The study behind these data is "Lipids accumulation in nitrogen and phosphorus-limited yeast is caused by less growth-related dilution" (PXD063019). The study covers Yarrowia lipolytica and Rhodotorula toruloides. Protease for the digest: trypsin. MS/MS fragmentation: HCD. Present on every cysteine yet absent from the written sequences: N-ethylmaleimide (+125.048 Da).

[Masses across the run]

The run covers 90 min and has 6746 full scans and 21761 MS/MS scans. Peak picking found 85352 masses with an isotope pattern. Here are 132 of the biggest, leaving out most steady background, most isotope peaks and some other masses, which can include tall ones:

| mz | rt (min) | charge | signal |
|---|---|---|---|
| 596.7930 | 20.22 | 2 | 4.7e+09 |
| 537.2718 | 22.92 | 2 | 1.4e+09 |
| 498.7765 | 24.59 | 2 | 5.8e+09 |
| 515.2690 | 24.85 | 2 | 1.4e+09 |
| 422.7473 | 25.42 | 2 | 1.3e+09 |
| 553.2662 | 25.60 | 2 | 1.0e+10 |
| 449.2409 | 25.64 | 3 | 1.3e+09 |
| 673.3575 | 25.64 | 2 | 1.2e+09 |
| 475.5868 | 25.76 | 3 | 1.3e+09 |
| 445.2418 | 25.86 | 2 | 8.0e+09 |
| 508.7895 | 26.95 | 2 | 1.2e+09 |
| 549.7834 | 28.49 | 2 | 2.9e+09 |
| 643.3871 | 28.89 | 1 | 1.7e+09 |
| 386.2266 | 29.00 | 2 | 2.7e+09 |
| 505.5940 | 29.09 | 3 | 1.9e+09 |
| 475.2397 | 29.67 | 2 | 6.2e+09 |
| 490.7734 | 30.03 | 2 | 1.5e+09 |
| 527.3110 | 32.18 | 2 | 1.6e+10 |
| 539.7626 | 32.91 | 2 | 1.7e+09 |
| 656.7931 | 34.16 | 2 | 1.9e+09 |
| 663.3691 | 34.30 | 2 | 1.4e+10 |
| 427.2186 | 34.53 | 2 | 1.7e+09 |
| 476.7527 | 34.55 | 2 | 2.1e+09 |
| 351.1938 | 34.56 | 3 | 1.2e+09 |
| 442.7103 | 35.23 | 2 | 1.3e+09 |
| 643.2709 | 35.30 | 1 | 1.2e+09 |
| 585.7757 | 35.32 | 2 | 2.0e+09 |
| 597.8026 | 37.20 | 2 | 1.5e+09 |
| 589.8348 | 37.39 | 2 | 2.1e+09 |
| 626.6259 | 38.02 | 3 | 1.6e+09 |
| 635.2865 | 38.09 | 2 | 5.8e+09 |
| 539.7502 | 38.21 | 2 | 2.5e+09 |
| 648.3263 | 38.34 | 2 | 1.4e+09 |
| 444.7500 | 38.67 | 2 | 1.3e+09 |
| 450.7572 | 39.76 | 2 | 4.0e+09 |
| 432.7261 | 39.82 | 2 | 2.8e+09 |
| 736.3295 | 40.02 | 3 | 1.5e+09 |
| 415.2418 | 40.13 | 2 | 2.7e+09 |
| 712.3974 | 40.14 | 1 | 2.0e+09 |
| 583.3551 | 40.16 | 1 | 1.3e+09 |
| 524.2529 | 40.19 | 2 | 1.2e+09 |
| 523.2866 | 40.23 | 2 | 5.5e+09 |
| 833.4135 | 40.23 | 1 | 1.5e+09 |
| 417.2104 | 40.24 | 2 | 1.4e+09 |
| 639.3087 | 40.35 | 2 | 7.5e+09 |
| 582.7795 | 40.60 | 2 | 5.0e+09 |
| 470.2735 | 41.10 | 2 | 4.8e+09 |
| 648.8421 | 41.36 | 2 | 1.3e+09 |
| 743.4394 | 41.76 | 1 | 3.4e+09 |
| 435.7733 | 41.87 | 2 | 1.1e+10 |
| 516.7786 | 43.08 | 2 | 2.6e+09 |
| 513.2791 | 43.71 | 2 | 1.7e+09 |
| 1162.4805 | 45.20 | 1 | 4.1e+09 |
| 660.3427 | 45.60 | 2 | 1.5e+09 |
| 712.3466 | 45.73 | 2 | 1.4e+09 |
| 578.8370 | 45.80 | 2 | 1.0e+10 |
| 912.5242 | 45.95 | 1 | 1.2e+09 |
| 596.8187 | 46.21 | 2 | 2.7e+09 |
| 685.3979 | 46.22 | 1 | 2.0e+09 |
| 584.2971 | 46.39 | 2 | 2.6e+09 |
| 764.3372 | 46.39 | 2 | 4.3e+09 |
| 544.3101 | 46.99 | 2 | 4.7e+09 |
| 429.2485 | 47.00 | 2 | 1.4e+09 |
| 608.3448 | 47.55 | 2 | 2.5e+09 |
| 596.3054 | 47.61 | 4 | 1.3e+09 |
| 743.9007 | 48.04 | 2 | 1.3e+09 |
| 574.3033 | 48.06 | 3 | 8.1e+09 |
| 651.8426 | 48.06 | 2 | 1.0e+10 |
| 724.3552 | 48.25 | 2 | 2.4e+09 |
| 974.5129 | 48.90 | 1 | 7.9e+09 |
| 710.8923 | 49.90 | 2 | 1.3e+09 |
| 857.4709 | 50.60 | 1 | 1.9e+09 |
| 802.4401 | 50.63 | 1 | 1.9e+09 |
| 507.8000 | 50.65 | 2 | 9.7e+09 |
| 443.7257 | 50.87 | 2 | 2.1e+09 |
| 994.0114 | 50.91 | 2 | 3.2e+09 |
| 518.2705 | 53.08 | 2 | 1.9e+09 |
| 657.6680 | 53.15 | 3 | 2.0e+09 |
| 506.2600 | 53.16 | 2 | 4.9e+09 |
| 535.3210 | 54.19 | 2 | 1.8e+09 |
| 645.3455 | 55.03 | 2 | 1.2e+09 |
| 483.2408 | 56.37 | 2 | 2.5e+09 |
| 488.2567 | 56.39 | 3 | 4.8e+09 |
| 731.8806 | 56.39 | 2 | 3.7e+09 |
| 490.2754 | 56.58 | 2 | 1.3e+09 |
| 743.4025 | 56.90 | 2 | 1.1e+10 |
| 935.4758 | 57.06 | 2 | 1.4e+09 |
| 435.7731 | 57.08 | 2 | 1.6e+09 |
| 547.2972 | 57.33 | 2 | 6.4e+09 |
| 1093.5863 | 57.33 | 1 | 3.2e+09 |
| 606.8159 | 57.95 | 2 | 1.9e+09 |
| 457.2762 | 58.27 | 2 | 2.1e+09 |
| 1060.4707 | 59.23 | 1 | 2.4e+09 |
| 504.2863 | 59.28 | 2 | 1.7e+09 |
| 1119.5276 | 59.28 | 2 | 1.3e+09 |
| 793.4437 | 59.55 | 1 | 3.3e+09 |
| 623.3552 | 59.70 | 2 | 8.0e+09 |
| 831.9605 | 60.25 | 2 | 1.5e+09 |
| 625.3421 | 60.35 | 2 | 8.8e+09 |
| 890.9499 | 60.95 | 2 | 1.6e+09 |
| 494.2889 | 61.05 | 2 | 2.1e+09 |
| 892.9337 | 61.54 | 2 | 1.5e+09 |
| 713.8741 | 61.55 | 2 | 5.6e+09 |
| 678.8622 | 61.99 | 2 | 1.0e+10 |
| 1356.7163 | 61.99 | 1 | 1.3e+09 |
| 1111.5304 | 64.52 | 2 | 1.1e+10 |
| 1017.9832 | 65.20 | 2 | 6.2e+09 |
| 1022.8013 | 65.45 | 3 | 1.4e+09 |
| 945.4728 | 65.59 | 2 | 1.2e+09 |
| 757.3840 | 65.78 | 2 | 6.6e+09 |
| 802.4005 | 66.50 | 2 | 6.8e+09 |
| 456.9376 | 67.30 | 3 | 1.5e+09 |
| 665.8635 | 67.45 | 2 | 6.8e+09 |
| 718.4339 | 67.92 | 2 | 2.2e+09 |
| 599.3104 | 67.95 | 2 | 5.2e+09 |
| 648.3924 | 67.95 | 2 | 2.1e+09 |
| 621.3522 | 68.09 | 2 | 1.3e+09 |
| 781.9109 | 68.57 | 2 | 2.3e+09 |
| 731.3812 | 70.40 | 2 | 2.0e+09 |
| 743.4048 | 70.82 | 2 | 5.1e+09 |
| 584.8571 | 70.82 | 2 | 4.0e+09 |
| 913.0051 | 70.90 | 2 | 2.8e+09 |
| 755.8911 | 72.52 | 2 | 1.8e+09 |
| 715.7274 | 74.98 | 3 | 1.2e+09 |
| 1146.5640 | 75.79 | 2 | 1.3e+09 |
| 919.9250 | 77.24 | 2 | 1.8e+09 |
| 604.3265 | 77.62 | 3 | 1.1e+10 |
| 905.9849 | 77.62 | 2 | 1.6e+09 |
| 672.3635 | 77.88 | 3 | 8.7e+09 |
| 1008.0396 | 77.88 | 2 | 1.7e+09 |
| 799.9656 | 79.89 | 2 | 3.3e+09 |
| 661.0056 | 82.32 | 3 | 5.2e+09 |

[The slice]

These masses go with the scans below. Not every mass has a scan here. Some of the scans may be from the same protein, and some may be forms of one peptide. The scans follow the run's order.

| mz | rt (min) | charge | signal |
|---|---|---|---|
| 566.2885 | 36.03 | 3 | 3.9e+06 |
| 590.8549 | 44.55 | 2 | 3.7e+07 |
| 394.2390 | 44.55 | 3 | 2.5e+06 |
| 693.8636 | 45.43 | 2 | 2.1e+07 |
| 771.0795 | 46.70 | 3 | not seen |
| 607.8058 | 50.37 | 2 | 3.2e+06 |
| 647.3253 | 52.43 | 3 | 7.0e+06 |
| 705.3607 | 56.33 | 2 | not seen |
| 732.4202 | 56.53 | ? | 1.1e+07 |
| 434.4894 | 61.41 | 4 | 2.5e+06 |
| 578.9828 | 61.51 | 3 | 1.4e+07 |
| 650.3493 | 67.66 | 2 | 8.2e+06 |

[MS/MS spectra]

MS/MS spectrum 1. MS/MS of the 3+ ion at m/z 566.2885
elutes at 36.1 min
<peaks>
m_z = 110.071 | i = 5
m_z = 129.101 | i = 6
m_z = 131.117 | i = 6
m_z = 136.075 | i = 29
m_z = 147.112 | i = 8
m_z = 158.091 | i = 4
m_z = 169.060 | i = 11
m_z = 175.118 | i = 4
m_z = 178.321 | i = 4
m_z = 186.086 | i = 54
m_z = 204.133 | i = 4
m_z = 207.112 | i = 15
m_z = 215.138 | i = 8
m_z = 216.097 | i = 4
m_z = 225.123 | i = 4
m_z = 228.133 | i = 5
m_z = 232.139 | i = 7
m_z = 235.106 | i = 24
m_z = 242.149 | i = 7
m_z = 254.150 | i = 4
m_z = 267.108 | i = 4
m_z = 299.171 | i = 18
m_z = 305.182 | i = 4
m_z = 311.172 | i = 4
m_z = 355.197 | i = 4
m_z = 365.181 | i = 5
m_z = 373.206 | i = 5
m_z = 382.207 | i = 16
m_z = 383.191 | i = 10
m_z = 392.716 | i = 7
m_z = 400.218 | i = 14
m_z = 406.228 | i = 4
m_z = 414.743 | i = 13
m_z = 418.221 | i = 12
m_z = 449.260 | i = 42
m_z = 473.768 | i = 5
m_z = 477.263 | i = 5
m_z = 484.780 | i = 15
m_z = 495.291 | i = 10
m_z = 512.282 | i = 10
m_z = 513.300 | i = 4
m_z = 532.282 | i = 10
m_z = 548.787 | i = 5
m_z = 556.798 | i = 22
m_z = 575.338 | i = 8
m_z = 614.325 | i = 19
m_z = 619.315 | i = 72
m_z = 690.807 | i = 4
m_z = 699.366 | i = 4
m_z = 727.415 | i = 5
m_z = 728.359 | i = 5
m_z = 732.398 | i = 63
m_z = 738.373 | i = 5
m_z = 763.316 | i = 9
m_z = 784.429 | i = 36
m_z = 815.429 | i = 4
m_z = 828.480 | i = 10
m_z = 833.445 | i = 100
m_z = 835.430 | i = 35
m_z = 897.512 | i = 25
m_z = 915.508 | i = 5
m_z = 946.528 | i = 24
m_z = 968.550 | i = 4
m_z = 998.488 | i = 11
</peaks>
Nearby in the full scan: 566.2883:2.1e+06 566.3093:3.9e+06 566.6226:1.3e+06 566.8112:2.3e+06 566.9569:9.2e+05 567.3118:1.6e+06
Likeliest peptide: LQETVQYPVEHPEK (confidence 0.80)
Source protein: RHTO0S01e14246g1_1 (RHTO0S_01e14246g, A0A061AEV6), if the peptide is right
Annotation: 110.071: immonium H, 129.101: y1-18, 136.075: immonium Y, 147.112: y1, 225.123: b2-17, 242.149: b2, 355.197: y3-18, 373.206: y3, 418.221: y7(2+), 699.366: b6, 728.359: y12(2+), 738.373: y6, 835.430: y7, 998.488: y8

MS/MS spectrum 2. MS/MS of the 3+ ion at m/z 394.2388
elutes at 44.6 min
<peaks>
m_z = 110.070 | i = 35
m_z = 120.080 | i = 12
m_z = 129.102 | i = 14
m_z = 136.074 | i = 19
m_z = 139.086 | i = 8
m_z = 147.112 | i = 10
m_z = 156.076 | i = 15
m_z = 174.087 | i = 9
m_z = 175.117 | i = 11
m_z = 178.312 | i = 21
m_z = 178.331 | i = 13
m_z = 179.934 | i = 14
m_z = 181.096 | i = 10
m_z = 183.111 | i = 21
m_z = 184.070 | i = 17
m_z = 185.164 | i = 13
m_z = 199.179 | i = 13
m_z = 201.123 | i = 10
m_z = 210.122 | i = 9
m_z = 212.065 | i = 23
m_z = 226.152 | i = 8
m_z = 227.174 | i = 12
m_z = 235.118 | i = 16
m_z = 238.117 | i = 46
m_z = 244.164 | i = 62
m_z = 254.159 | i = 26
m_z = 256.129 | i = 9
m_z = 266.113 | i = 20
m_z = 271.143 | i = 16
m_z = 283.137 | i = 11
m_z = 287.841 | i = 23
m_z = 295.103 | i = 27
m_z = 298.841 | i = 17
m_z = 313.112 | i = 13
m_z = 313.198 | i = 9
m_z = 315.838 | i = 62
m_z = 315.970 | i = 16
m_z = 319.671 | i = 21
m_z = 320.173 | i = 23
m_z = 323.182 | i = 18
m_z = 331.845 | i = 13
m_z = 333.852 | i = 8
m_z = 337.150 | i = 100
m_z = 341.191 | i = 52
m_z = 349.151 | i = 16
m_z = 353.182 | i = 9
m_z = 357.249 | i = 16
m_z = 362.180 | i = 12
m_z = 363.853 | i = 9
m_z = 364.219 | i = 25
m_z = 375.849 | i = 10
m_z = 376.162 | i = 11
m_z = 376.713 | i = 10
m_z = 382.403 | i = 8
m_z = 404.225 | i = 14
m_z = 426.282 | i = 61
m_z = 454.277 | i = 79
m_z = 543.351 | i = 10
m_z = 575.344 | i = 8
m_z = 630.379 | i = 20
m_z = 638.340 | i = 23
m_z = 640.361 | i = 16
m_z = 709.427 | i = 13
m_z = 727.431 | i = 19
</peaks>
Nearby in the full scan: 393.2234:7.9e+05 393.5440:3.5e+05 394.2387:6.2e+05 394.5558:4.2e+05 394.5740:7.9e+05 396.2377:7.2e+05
Likeliest peptide: RPSLPSSVLPK (confidence 0.99)
Source protein: BY PROTMAP: gi|472583336|gb|EMS20979.1| S-adenosylmethionine-dependent methyltransferase [Rhodosporidium toruloides NP11] gi|647401749|emb|CDR48104.1| RHTO0S16e01332g1_1 [Rhodosporidium toruloides] (FGENESH: predicted gene_2.270, A0A0K3C9M9)
Annotation: 129.102: y1-18, 147.112: y1, 226.152: y2-18, 244.164: y2, 254.159: b2, 313.198: a3, 323.182: b3-18, 341.191: b3, 357.249: y3, 364.219: y7(2+), 404.225: b8-17(2+), 426.282: a4, 454.277: b4, 543.351: y5, 630.379: y6, 709.427: y7-18, 727.431: y7

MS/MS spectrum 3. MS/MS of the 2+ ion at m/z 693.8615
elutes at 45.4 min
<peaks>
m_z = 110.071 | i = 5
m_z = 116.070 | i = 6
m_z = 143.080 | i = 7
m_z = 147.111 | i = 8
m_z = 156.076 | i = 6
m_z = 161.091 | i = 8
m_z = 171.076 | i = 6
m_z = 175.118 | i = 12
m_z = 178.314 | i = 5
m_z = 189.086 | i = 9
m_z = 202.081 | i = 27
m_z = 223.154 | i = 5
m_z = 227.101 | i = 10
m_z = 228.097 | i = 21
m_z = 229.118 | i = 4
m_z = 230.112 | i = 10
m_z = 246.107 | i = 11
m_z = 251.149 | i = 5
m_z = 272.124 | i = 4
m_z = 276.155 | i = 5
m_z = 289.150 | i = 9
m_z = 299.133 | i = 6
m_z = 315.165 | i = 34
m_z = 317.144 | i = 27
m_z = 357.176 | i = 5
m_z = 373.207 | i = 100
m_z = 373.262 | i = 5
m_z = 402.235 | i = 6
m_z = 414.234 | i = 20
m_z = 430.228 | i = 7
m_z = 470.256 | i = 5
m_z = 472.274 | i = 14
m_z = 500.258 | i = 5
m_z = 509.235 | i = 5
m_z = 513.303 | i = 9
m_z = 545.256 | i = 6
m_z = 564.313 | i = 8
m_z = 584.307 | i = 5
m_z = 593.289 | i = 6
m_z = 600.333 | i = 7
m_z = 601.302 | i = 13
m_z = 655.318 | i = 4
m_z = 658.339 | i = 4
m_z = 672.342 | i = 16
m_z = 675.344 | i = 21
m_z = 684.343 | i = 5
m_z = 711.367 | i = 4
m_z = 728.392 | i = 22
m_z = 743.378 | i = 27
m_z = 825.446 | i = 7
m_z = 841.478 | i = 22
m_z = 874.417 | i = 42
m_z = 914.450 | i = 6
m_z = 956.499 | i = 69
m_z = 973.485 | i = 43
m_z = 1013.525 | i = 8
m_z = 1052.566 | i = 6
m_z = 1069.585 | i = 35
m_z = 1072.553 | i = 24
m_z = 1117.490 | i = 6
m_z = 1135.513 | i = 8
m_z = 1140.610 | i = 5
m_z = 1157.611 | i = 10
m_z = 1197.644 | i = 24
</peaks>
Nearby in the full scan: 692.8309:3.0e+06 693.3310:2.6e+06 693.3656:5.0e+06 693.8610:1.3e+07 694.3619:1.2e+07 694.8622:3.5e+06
Likeliest peptide: SNIVVMAATNRPN (confidence 0.99)
Source protein: RHTO0S01e14246g1_1 (RHTO0S_01e14246g, A0A061AEV6)
Annotation: 202.081: b2, 230.112: y2, 315.165: b3, 414.234: b4, 500.258: y4, 513.303: b5, 601.302: y5, 655.318: y6-17, 672.342: y6, 743.378: y7, 874.417: y8, 973.485: y9, 1072.553: y10, 1157.611: b11

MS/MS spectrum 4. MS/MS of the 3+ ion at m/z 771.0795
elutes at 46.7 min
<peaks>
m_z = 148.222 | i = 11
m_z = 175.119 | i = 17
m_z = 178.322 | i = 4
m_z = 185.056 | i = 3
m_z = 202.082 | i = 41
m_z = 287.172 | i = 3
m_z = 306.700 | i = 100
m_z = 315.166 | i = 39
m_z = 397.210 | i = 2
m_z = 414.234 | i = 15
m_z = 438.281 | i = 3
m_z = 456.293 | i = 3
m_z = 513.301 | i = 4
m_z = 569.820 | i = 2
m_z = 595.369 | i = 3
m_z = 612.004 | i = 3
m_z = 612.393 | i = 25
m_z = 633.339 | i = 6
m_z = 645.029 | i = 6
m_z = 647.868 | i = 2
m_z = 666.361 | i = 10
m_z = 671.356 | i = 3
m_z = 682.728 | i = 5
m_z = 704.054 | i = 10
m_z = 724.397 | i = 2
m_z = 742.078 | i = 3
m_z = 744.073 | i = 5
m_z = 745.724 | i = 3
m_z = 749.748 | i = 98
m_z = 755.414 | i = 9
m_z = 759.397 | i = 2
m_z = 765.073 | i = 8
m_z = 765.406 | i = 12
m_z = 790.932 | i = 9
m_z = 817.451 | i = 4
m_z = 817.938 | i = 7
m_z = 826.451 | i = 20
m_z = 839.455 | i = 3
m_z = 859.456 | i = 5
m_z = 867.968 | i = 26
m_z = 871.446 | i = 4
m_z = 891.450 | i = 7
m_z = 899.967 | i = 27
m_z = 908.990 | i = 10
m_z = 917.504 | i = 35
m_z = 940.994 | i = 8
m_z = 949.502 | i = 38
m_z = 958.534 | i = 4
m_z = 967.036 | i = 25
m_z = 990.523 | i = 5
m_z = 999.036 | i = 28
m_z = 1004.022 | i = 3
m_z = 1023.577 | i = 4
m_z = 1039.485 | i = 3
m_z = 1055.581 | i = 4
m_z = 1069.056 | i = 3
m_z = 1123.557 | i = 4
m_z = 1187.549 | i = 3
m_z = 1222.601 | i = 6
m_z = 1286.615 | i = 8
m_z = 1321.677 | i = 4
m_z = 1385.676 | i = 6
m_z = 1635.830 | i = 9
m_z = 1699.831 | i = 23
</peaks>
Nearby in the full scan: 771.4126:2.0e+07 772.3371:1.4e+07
Against scan 3, this peptide measures about 924.51 Da heavier. Recurring here: that scan's b2, b3, b4 and b5.
Likeliest peptide: SNIVVM(+15.99)AATNRPNSIDPALRR (confidence 0.99)
Source protein: RHTO0S01e14246g1_1 (RHTO0S_01e14246g, A0A061AEV6)
Annotation: 175.119: y1, 185.056: b2-17, 202.082: b2, 287.172: a3, 306.700: y5(2+), 315.166: b3, 397.210: b4-17, 414.234: b4, 438.281: internal PALR, 513.301: b5, 569.820: y10(2+), 595.369: y5-17, 612.393: y5, 647.868: y11(2+), 666.361: y18(3+), 704.054: y19(3+), 749.748: precursor-64(3+), 755.414: y13(2+), 765.073: precursor-18(3+), 765.406: precursor-17(3+), 790.932: y14(2+), 817.451: y15-18(2+), 817.938: y15-17(2+), 826.451: y15(2+), 839.455: b9-64, 867.968: y16-64(2+), 891.450: y16-17(2+), 899.967: y16(2+), 917.504: y17-64(2+), 940.994: y17-17(2+), 949.502: y17(2+), 967.036: y18-64(2+), 990.523: y18-17(2+), 999.036: y18(2+), 1023.577: y19-64(2+), 1055.581: y19(2+), 1069.056: b20(2+), 1635.830: b16-64, 1699.831: b16

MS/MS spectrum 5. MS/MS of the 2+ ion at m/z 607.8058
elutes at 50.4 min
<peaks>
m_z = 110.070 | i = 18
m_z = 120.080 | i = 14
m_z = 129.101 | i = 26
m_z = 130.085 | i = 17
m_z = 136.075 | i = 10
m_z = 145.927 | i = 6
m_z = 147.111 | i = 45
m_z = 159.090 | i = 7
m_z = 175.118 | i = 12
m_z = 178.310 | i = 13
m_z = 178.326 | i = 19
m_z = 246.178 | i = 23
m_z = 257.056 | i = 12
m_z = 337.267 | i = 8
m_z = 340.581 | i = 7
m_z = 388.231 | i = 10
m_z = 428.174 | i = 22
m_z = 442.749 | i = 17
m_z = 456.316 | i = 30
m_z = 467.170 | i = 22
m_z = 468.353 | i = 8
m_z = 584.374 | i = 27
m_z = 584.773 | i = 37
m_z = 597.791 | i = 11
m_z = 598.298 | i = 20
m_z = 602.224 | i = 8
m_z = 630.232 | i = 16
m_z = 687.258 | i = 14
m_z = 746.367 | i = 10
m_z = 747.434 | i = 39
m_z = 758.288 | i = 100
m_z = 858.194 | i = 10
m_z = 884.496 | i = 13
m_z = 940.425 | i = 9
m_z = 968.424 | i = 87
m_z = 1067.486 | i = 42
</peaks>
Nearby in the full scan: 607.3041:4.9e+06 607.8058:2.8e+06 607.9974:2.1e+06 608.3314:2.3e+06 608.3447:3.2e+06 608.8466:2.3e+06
Likeliest peptide: CTHYGAPLVK with an M+1 precursor (confidence 0.99)
Source protein: FGENESH: predicted gene_12.71 protein (FGENESH: predicted gene_12.71, A0A0K3CNK4)
Annotation: 110.070: immonium H, 129.101: y1-18, 130.085: y1-17, 136.075: immonium Y, 147.111: y1, 246.178: y2, 428.174: b7(2+), 442.749: y8(2+), 456.316: y4, 467.170: b3, 584.374: y6, 598.298: precursor-18(2+), 630.232: b4, 687.258: b5, 747.434: y7, 758.288: b6, 884.496: y8, 940.425: a8, 968.424: b8, 1067.486: b9

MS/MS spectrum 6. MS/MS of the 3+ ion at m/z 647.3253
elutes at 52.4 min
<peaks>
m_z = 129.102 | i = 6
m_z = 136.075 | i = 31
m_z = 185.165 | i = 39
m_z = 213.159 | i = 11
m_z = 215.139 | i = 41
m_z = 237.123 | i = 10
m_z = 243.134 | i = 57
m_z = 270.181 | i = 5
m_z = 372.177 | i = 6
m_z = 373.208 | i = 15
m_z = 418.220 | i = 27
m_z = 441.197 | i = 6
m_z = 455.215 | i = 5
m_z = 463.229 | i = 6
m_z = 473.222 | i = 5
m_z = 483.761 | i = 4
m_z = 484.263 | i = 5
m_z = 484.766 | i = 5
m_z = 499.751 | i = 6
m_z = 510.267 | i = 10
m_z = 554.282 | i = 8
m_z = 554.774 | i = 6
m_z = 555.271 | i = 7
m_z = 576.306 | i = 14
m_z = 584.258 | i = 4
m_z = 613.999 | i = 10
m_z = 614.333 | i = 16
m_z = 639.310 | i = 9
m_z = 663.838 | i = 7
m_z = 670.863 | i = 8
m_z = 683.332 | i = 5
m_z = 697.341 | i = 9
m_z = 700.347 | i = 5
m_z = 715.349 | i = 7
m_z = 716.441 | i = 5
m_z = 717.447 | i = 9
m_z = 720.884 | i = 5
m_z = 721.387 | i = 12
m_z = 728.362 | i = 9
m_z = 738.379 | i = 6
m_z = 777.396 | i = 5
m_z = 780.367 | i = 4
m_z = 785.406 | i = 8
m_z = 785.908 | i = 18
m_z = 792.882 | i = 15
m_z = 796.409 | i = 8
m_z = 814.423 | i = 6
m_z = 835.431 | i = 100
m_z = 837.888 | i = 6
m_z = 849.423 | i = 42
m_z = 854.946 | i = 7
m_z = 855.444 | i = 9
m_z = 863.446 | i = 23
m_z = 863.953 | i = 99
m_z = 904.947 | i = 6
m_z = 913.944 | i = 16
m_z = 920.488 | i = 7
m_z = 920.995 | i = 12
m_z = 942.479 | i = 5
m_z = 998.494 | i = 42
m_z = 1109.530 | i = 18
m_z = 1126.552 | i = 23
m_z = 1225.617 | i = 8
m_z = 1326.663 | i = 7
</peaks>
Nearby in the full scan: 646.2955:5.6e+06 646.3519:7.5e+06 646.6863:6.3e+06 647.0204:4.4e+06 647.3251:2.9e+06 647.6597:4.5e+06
Likeliest peptide: IELQ(+0.98)ETVQYPVEHPEK (confidence 0.99)
Source protein: RHTO0S01e14246g1_1 (RHTO0S_01e14246g, A0A061AEV6)
Annotation: 129.102: y1-18, 136.075: immonium Y, 215.139: a2, 243.134: b2, 372.177: internal ELQ(+0.98), 373.208: y3, 418.220: y7(2+), 463.229: internal PVEH, 473.222: internal LQ(+0.98)ET, 499.751: y8(2+), 510.267: y4, 554.774: y9-18(2+), 555.271: y9-17(2+), 639.310: y5, 663.838: y11(2+), 697.341: b6-18, 715.349: b6, 728.362: y12(2+), 738.379: y6, 792.882: y13(2+), 796.409: b7-18, 814.423: b7, 835.431: y7, 849.423: y14(2+), 904.947: y15-18(2+), 913.944: y15(2+), 942.479: b8, 998.494: y8, 1109.530: y9-17, 1126.552: y9, 1225.617: y10, 1326.663: y11

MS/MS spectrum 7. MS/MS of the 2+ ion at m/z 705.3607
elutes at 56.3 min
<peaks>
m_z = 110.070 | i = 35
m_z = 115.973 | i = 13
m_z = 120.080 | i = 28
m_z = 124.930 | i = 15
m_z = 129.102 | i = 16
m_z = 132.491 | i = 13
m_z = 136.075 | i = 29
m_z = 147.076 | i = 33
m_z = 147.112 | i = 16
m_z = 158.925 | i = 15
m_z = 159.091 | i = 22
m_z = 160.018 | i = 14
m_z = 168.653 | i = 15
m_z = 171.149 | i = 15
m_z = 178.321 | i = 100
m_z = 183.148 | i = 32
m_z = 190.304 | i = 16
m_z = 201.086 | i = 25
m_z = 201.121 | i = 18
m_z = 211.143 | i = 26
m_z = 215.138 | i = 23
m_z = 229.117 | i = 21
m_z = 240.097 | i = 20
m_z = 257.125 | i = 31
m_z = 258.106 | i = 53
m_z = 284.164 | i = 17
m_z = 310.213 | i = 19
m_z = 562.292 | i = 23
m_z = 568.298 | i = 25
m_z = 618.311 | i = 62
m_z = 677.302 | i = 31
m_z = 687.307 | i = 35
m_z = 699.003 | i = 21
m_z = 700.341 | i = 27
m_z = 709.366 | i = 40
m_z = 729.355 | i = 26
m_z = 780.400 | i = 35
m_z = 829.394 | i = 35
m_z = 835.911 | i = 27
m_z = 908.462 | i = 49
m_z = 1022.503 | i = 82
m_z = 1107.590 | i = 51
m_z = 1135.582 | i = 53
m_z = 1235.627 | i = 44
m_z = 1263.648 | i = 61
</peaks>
Likeliest peptide: RYELFAQNLQQ (confidence 0.99)
Source protein: RHTO0S01e14246g1_1 (RHTO0S_01e14246g, A0A061AEV6)
Annotation: 120.080: immonium F, 136.075: immonium Y, 147.076: y1, 257.125: y2-18, 258.106: y2-17, 562.292: b4, 568.298: b9(2+), 709.366: b5, 780.400: b6, 908.462: b7, 1022.503: b8, 1107.590: a9, 1135.582: b9, 1263.648: b10

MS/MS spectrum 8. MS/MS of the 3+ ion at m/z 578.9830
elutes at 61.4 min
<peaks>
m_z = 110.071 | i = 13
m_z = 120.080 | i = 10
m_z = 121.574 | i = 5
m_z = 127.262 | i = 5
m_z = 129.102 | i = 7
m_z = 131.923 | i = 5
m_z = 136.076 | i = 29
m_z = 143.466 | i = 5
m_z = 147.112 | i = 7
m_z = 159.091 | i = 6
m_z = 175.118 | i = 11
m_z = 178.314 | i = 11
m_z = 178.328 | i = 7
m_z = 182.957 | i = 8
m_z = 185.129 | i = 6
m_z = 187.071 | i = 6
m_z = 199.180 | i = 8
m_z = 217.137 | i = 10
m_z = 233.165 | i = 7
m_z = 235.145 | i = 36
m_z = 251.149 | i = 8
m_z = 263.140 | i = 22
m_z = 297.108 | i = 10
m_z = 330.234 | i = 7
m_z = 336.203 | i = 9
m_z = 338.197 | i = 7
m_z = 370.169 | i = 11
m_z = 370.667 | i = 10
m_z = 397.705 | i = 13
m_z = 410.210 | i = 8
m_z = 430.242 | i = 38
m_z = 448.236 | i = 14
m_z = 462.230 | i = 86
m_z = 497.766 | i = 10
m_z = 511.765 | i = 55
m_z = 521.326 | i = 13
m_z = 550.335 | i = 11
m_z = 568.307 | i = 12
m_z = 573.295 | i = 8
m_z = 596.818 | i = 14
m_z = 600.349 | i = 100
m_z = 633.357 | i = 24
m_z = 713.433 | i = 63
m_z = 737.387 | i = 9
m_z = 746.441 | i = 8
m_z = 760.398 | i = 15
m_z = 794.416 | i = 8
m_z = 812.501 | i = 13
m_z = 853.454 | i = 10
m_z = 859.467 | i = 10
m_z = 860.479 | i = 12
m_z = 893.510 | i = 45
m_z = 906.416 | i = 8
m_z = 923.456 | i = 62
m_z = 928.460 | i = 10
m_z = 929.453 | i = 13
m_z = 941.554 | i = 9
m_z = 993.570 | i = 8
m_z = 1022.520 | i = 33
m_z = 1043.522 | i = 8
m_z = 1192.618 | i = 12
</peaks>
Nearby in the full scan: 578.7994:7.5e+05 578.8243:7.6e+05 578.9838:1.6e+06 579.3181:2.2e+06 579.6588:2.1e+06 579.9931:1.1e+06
Likeliest peptide: RHGVTWGEVLGLPSAR (confidence 0.99)
Source protein: UDP-galactose transporter homolog 1 (AAT19DRAFT_15942, A0A2T0A593)
Annotation: 110.071: immonium H, 159.091: immonium W, 175.118: y1, 187.071: internal GE, 397.705: b7(2+), 430.242: y4, 462.230: b8(2+), 511.765: b9(2+), 568.307: b10(2+), 596.818: b11(2+), 600.349: y6, 713.433: y7, 737.387: b6, 794.416: b7, 812.501: y8, 923.456: b8, 1022.520: b9, 1192.618: b11

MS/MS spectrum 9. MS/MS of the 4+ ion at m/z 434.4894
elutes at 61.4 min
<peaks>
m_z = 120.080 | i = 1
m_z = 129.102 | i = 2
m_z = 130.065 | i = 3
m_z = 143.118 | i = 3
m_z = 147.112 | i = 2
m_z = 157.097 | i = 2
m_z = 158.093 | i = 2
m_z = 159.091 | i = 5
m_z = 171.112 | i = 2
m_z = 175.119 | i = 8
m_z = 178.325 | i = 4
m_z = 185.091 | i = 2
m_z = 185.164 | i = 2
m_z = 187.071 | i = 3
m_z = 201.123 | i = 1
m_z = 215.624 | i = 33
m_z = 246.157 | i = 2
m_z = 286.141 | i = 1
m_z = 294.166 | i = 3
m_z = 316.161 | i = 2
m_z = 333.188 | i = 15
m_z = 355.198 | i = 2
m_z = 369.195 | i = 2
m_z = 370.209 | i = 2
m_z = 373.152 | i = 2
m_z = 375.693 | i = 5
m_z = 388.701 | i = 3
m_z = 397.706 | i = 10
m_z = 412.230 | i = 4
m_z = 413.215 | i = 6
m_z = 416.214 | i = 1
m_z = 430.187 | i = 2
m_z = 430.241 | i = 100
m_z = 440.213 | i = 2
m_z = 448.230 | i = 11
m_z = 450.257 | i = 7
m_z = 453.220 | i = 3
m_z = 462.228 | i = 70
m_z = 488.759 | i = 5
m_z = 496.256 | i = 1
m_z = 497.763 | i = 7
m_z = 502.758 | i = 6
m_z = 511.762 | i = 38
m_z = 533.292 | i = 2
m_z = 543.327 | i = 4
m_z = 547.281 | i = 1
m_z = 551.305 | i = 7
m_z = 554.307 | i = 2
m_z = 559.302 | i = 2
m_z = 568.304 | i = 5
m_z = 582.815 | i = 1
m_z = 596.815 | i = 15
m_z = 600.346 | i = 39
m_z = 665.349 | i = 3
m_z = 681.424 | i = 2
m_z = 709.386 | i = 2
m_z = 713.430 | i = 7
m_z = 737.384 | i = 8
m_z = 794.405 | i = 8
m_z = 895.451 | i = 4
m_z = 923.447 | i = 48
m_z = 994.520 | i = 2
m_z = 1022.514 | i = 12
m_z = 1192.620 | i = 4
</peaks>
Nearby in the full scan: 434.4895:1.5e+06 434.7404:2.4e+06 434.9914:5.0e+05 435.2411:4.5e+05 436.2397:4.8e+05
The same neutral mass as scan 8, at another charge and at about the same time. Recurring here: scan 8's b9(2+), b10(2+), b11, b11(2+), y1, y4, y6 and y7.
Likeliest peptide: RHGVTWGEVLGLPSAR (confidence 0.99)
Source protein: UDP-galactose transporter homolog 1 (AAT19DRAFT_15942, A0A2T0A593)
Annotation: 129.102: internal GV-28, 143.118: internal LG-28, 157.097: internal GV, 158.093: y1-17, 159.091: immonium W, 171.112: internal LG, 175.119: y1, 185.091: internal PS, 187.071: internal GE, 201.123: internal VT, 215.624: y4(2+), 246.157: y2, 286.141: internal GEV, 294.166: b2, 316.161: y3-17, 333.188: y3, 355.198: internal GLPS, 369.195: b6(2+), 373.152: internal WGE, 388.701: b7-18(2+), 397.706: b7(2+), 412.230: y4-18, 413.215: y4-17, 430.241: y4, 450.257: b4, 453.220: b8-18(2+), 462.228: b8(2+), 502.758: b9-18(2+), 511.762: b9(2+), 533.292: b5-18, 543.327: y5, 551.305: b5, 559.302: b10-18(2+), 568.304: b10(2+), 596.815: b11(2+), 600.346: y6, 709.386: a6, 713.430: y7, 737.384: b6, 794.405: b7, 895.451: a8, 923.447: b8, 994.520: a9, 1022.514: b9, 1192.620: b11

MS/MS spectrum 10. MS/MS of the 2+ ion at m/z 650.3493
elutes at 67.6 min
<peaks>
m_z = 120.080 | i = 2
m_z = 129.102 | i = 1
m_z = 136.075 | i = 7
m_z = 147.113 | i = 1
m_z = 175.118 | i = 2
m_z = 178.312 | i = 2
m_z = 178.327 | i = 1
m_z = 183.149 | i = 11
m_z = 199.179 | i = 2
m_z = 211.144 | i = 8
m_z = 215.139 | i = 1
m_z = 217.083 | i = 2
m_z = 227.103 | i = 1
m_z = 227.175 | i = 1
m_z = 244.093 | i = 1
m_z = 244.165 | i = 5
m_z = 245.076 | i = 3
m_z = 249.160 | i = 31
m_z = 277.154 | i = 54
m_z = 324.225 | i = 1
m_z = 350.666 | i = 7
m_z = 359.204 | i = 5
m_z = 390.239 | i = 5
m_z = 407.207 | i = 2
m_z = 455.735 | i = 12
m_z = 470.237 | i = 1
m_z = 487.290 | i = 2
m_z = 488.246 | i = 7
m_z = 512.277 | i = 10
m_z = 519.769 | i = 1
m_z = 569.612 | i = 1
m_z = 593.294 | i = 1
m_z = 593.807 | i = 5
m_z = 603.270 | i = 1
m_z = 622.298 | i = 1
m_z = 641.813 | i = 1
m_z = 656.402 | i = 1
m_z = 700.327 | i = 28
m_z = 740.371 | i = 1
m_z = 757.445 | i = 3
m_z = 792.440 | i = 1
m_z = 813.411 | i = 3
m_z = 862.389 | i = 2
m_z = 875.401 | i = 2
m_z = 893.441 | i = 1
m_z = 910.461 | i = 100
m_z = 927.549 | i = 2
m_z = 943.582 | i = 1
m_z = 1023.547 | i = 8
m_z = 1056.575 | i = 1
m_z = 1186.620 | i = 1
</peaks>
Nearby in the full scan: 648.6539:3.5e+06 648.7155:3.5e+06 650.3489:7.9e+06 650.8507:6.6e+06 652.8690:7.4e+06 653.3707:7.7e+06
Likeliest peptide: IYIPLPDEPSR (confidence 0.99)
Source protein: RHTO0S01e14246g1_1 (RHTO0S_01e14246g, A0A061AEV6)
Annotation: 136.075: immonium Y, 175.118: y1, 183.149: internal IP-28, 211.144: internal IP, 217.083: internal DE-28, 227.103: internal EP, 245.076: internal DE, 249.160: a2, 277.154: b2, 324.225: internal IPL, 350.666: y6(2+), 359.204: y3, 390.239: b3, 407.207: y7(2+), 455.735: y8(2+), 470.237: y4-18, 487.290: b4, 488.246: y4, 512.277: y9(2+), 593.807: y10(2+), 603.270: y5, 700.327: y6, 813.411: y7, 893.441: y8-17, 910.461: y8, 1023.547: y9, 1186.620: y10

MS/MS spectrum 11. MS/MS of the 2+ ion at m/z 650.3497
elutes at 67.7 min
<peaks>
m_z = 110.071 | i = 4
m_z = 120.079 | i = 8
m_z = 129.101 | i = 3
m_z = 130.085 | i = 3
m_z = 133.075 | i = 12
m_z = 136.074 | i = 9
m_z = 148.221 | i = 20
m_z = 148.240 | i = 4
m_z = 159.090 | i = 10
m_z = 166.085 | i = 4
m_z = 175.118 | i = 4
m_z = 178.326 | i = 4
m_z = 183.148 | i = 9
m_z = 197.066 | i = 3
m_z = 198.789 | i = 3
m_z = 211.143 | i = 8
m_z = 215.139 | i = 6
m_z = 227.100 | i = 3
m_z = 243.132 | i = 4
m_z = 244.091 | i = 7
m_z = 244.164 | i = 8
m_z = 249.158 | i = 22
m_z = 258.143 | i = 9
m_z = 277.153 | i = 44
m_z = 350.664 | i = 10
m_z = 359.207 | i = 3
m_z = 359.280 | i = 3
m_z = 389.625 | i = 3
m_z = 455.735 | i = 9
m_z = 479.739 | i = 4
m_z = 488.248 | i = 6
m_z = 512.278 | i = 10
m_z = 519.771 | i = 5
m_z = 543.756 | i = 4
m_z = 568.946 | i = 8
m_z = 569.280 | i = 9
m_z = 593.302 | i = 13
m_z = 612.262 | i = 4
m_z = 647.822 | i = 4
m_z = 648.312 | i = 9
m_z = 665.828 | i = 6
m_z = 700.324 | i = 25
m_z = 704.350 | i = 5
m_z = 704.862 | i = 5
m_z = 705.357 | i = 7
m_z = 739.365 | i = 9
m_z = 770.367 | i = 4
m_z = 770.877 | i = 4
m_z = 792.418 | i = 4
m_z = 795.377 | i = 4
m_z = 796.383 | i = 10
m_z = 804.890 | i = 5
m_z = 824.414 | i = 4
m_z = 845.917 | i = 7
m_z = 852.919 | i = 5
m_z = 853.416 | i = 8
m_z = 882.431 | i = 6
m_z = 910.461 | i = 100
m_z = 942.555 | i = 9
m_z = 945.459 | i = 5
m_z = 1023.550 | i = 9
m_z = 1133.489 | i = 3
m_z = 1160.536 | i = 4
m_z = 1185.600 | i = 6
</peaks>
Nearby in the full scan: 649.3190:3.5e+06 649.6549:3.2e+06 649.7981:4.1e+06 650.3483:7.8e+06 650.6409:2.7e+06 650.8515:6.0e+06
The same precursor as scan 10 and at about the same time. The peaks in common include that scan's y3, y4, y6, y6(2+), y8, y8(2+), y9 and y9(2+).
Likeliest peptide: IYIPLPDEPSR (confidence 0.99)
Source protein: RHTO0S01e14246g1_1 (RHTO0S_01e14246g, A0A061AEV6)
Annotation: 136.074: immonium Y, 175.118: y1, 183.148: internal IP-28, 211.143: internal IP, 227.100: internal EP, 249.158: a2, 277.153: b2, 350.664: y6(2+), 359.207: y3, 455.735: y8(2+), 488.248: y4, 512.278: y9(2+), 700.324: y6, 796.383: y7-17, 910.461: y8, 1023.550: y9

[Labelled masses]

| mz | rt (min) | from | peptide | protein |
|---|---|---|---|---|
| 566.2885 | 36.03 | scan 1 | LQETVQYPVEHPEK (uncertain) | RHTO0S01e14246g1_1 (A0A061AEV6), if the peptide is right |
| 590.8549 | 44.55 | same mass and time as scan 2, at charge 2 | RPSLPSSVLPK | BY PROTMAP: gi|472583336|gb|EMS20979.1| S-adenosylmethionine-dependent methyltransferase [Rhodosporidium toruloides NP11] gi|647401749|emb|CDR48104.1| RHTO0S16e01332g1_1 [Rhodosporidium toruloides] (A0A0K3C9M9) |
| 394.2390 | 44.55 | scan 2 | RPSLPSSVLPK | BY PROTMAP: gi|472583336|gb|EMS20979.1| S-adenosylmethionine-dependent methyltransferase [Rhodosporidium toruloides NP11] gi|647401749|emb|CDR48104.1| RHTO0S16e01332g1_1 [Rhodosporidium toruloides] (A0A0K3C9M9) |
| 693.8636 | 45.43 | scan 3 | SNIVVMAATNRPN | RHTO0S01e14246g1_1 (A0A061AEV6) |
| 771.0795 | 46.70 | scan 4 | SNIVVM(+15.99)AATNRPNSIDPALRR | RHTO0S01e14246g1_1 (A0A061AEV6) |
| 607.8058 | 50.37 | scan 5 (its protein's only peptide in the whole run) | CTHYGAPLVK with an M+1 precursor | FGENESH: predicted gene_12.71 protein (A0A0K3CNK4) (rests on one peptide) |
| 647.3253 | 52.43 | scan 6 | IELQ(+0.98)ETVQYPVEHPEK | RHTO0S01e14246g1_1 (A0A061AEV6) |
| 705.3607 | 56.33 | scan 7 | RYELFAQNLQQ | RHTO0S01e14246g1_1 (A0A061AEV6) |
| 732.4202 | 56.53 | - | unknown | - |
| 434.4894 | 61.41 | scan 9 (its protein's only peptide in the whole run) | RHGVTWGEVLGLPSAR | UDP-galactose transporter homolog 1 (A0A2T0A593) (rests on one peptide) |
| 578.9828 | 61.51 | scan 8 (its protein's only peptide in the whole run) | RHGVTWGEVLGLPSAR | UDP-galactose transporter homolog 1 (A0A2T0A593) (rests on one peptide) |
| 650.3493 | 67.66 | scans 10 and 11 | IYIPLPDEPSR | RHTO0S01e14246g1_1 (A0A061AEV6) |

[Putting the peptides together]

- Scans 3, 4, 6, 7, 10 and 11: 5 peptides of RHTO0S01e14246g1_1 (RHTO0S_01e14246g, A0A061AEV6). These scans cover residues 341-361, 489-504, 646-656 and 773-783 of its 823 residues. Scan 1 may belong here too.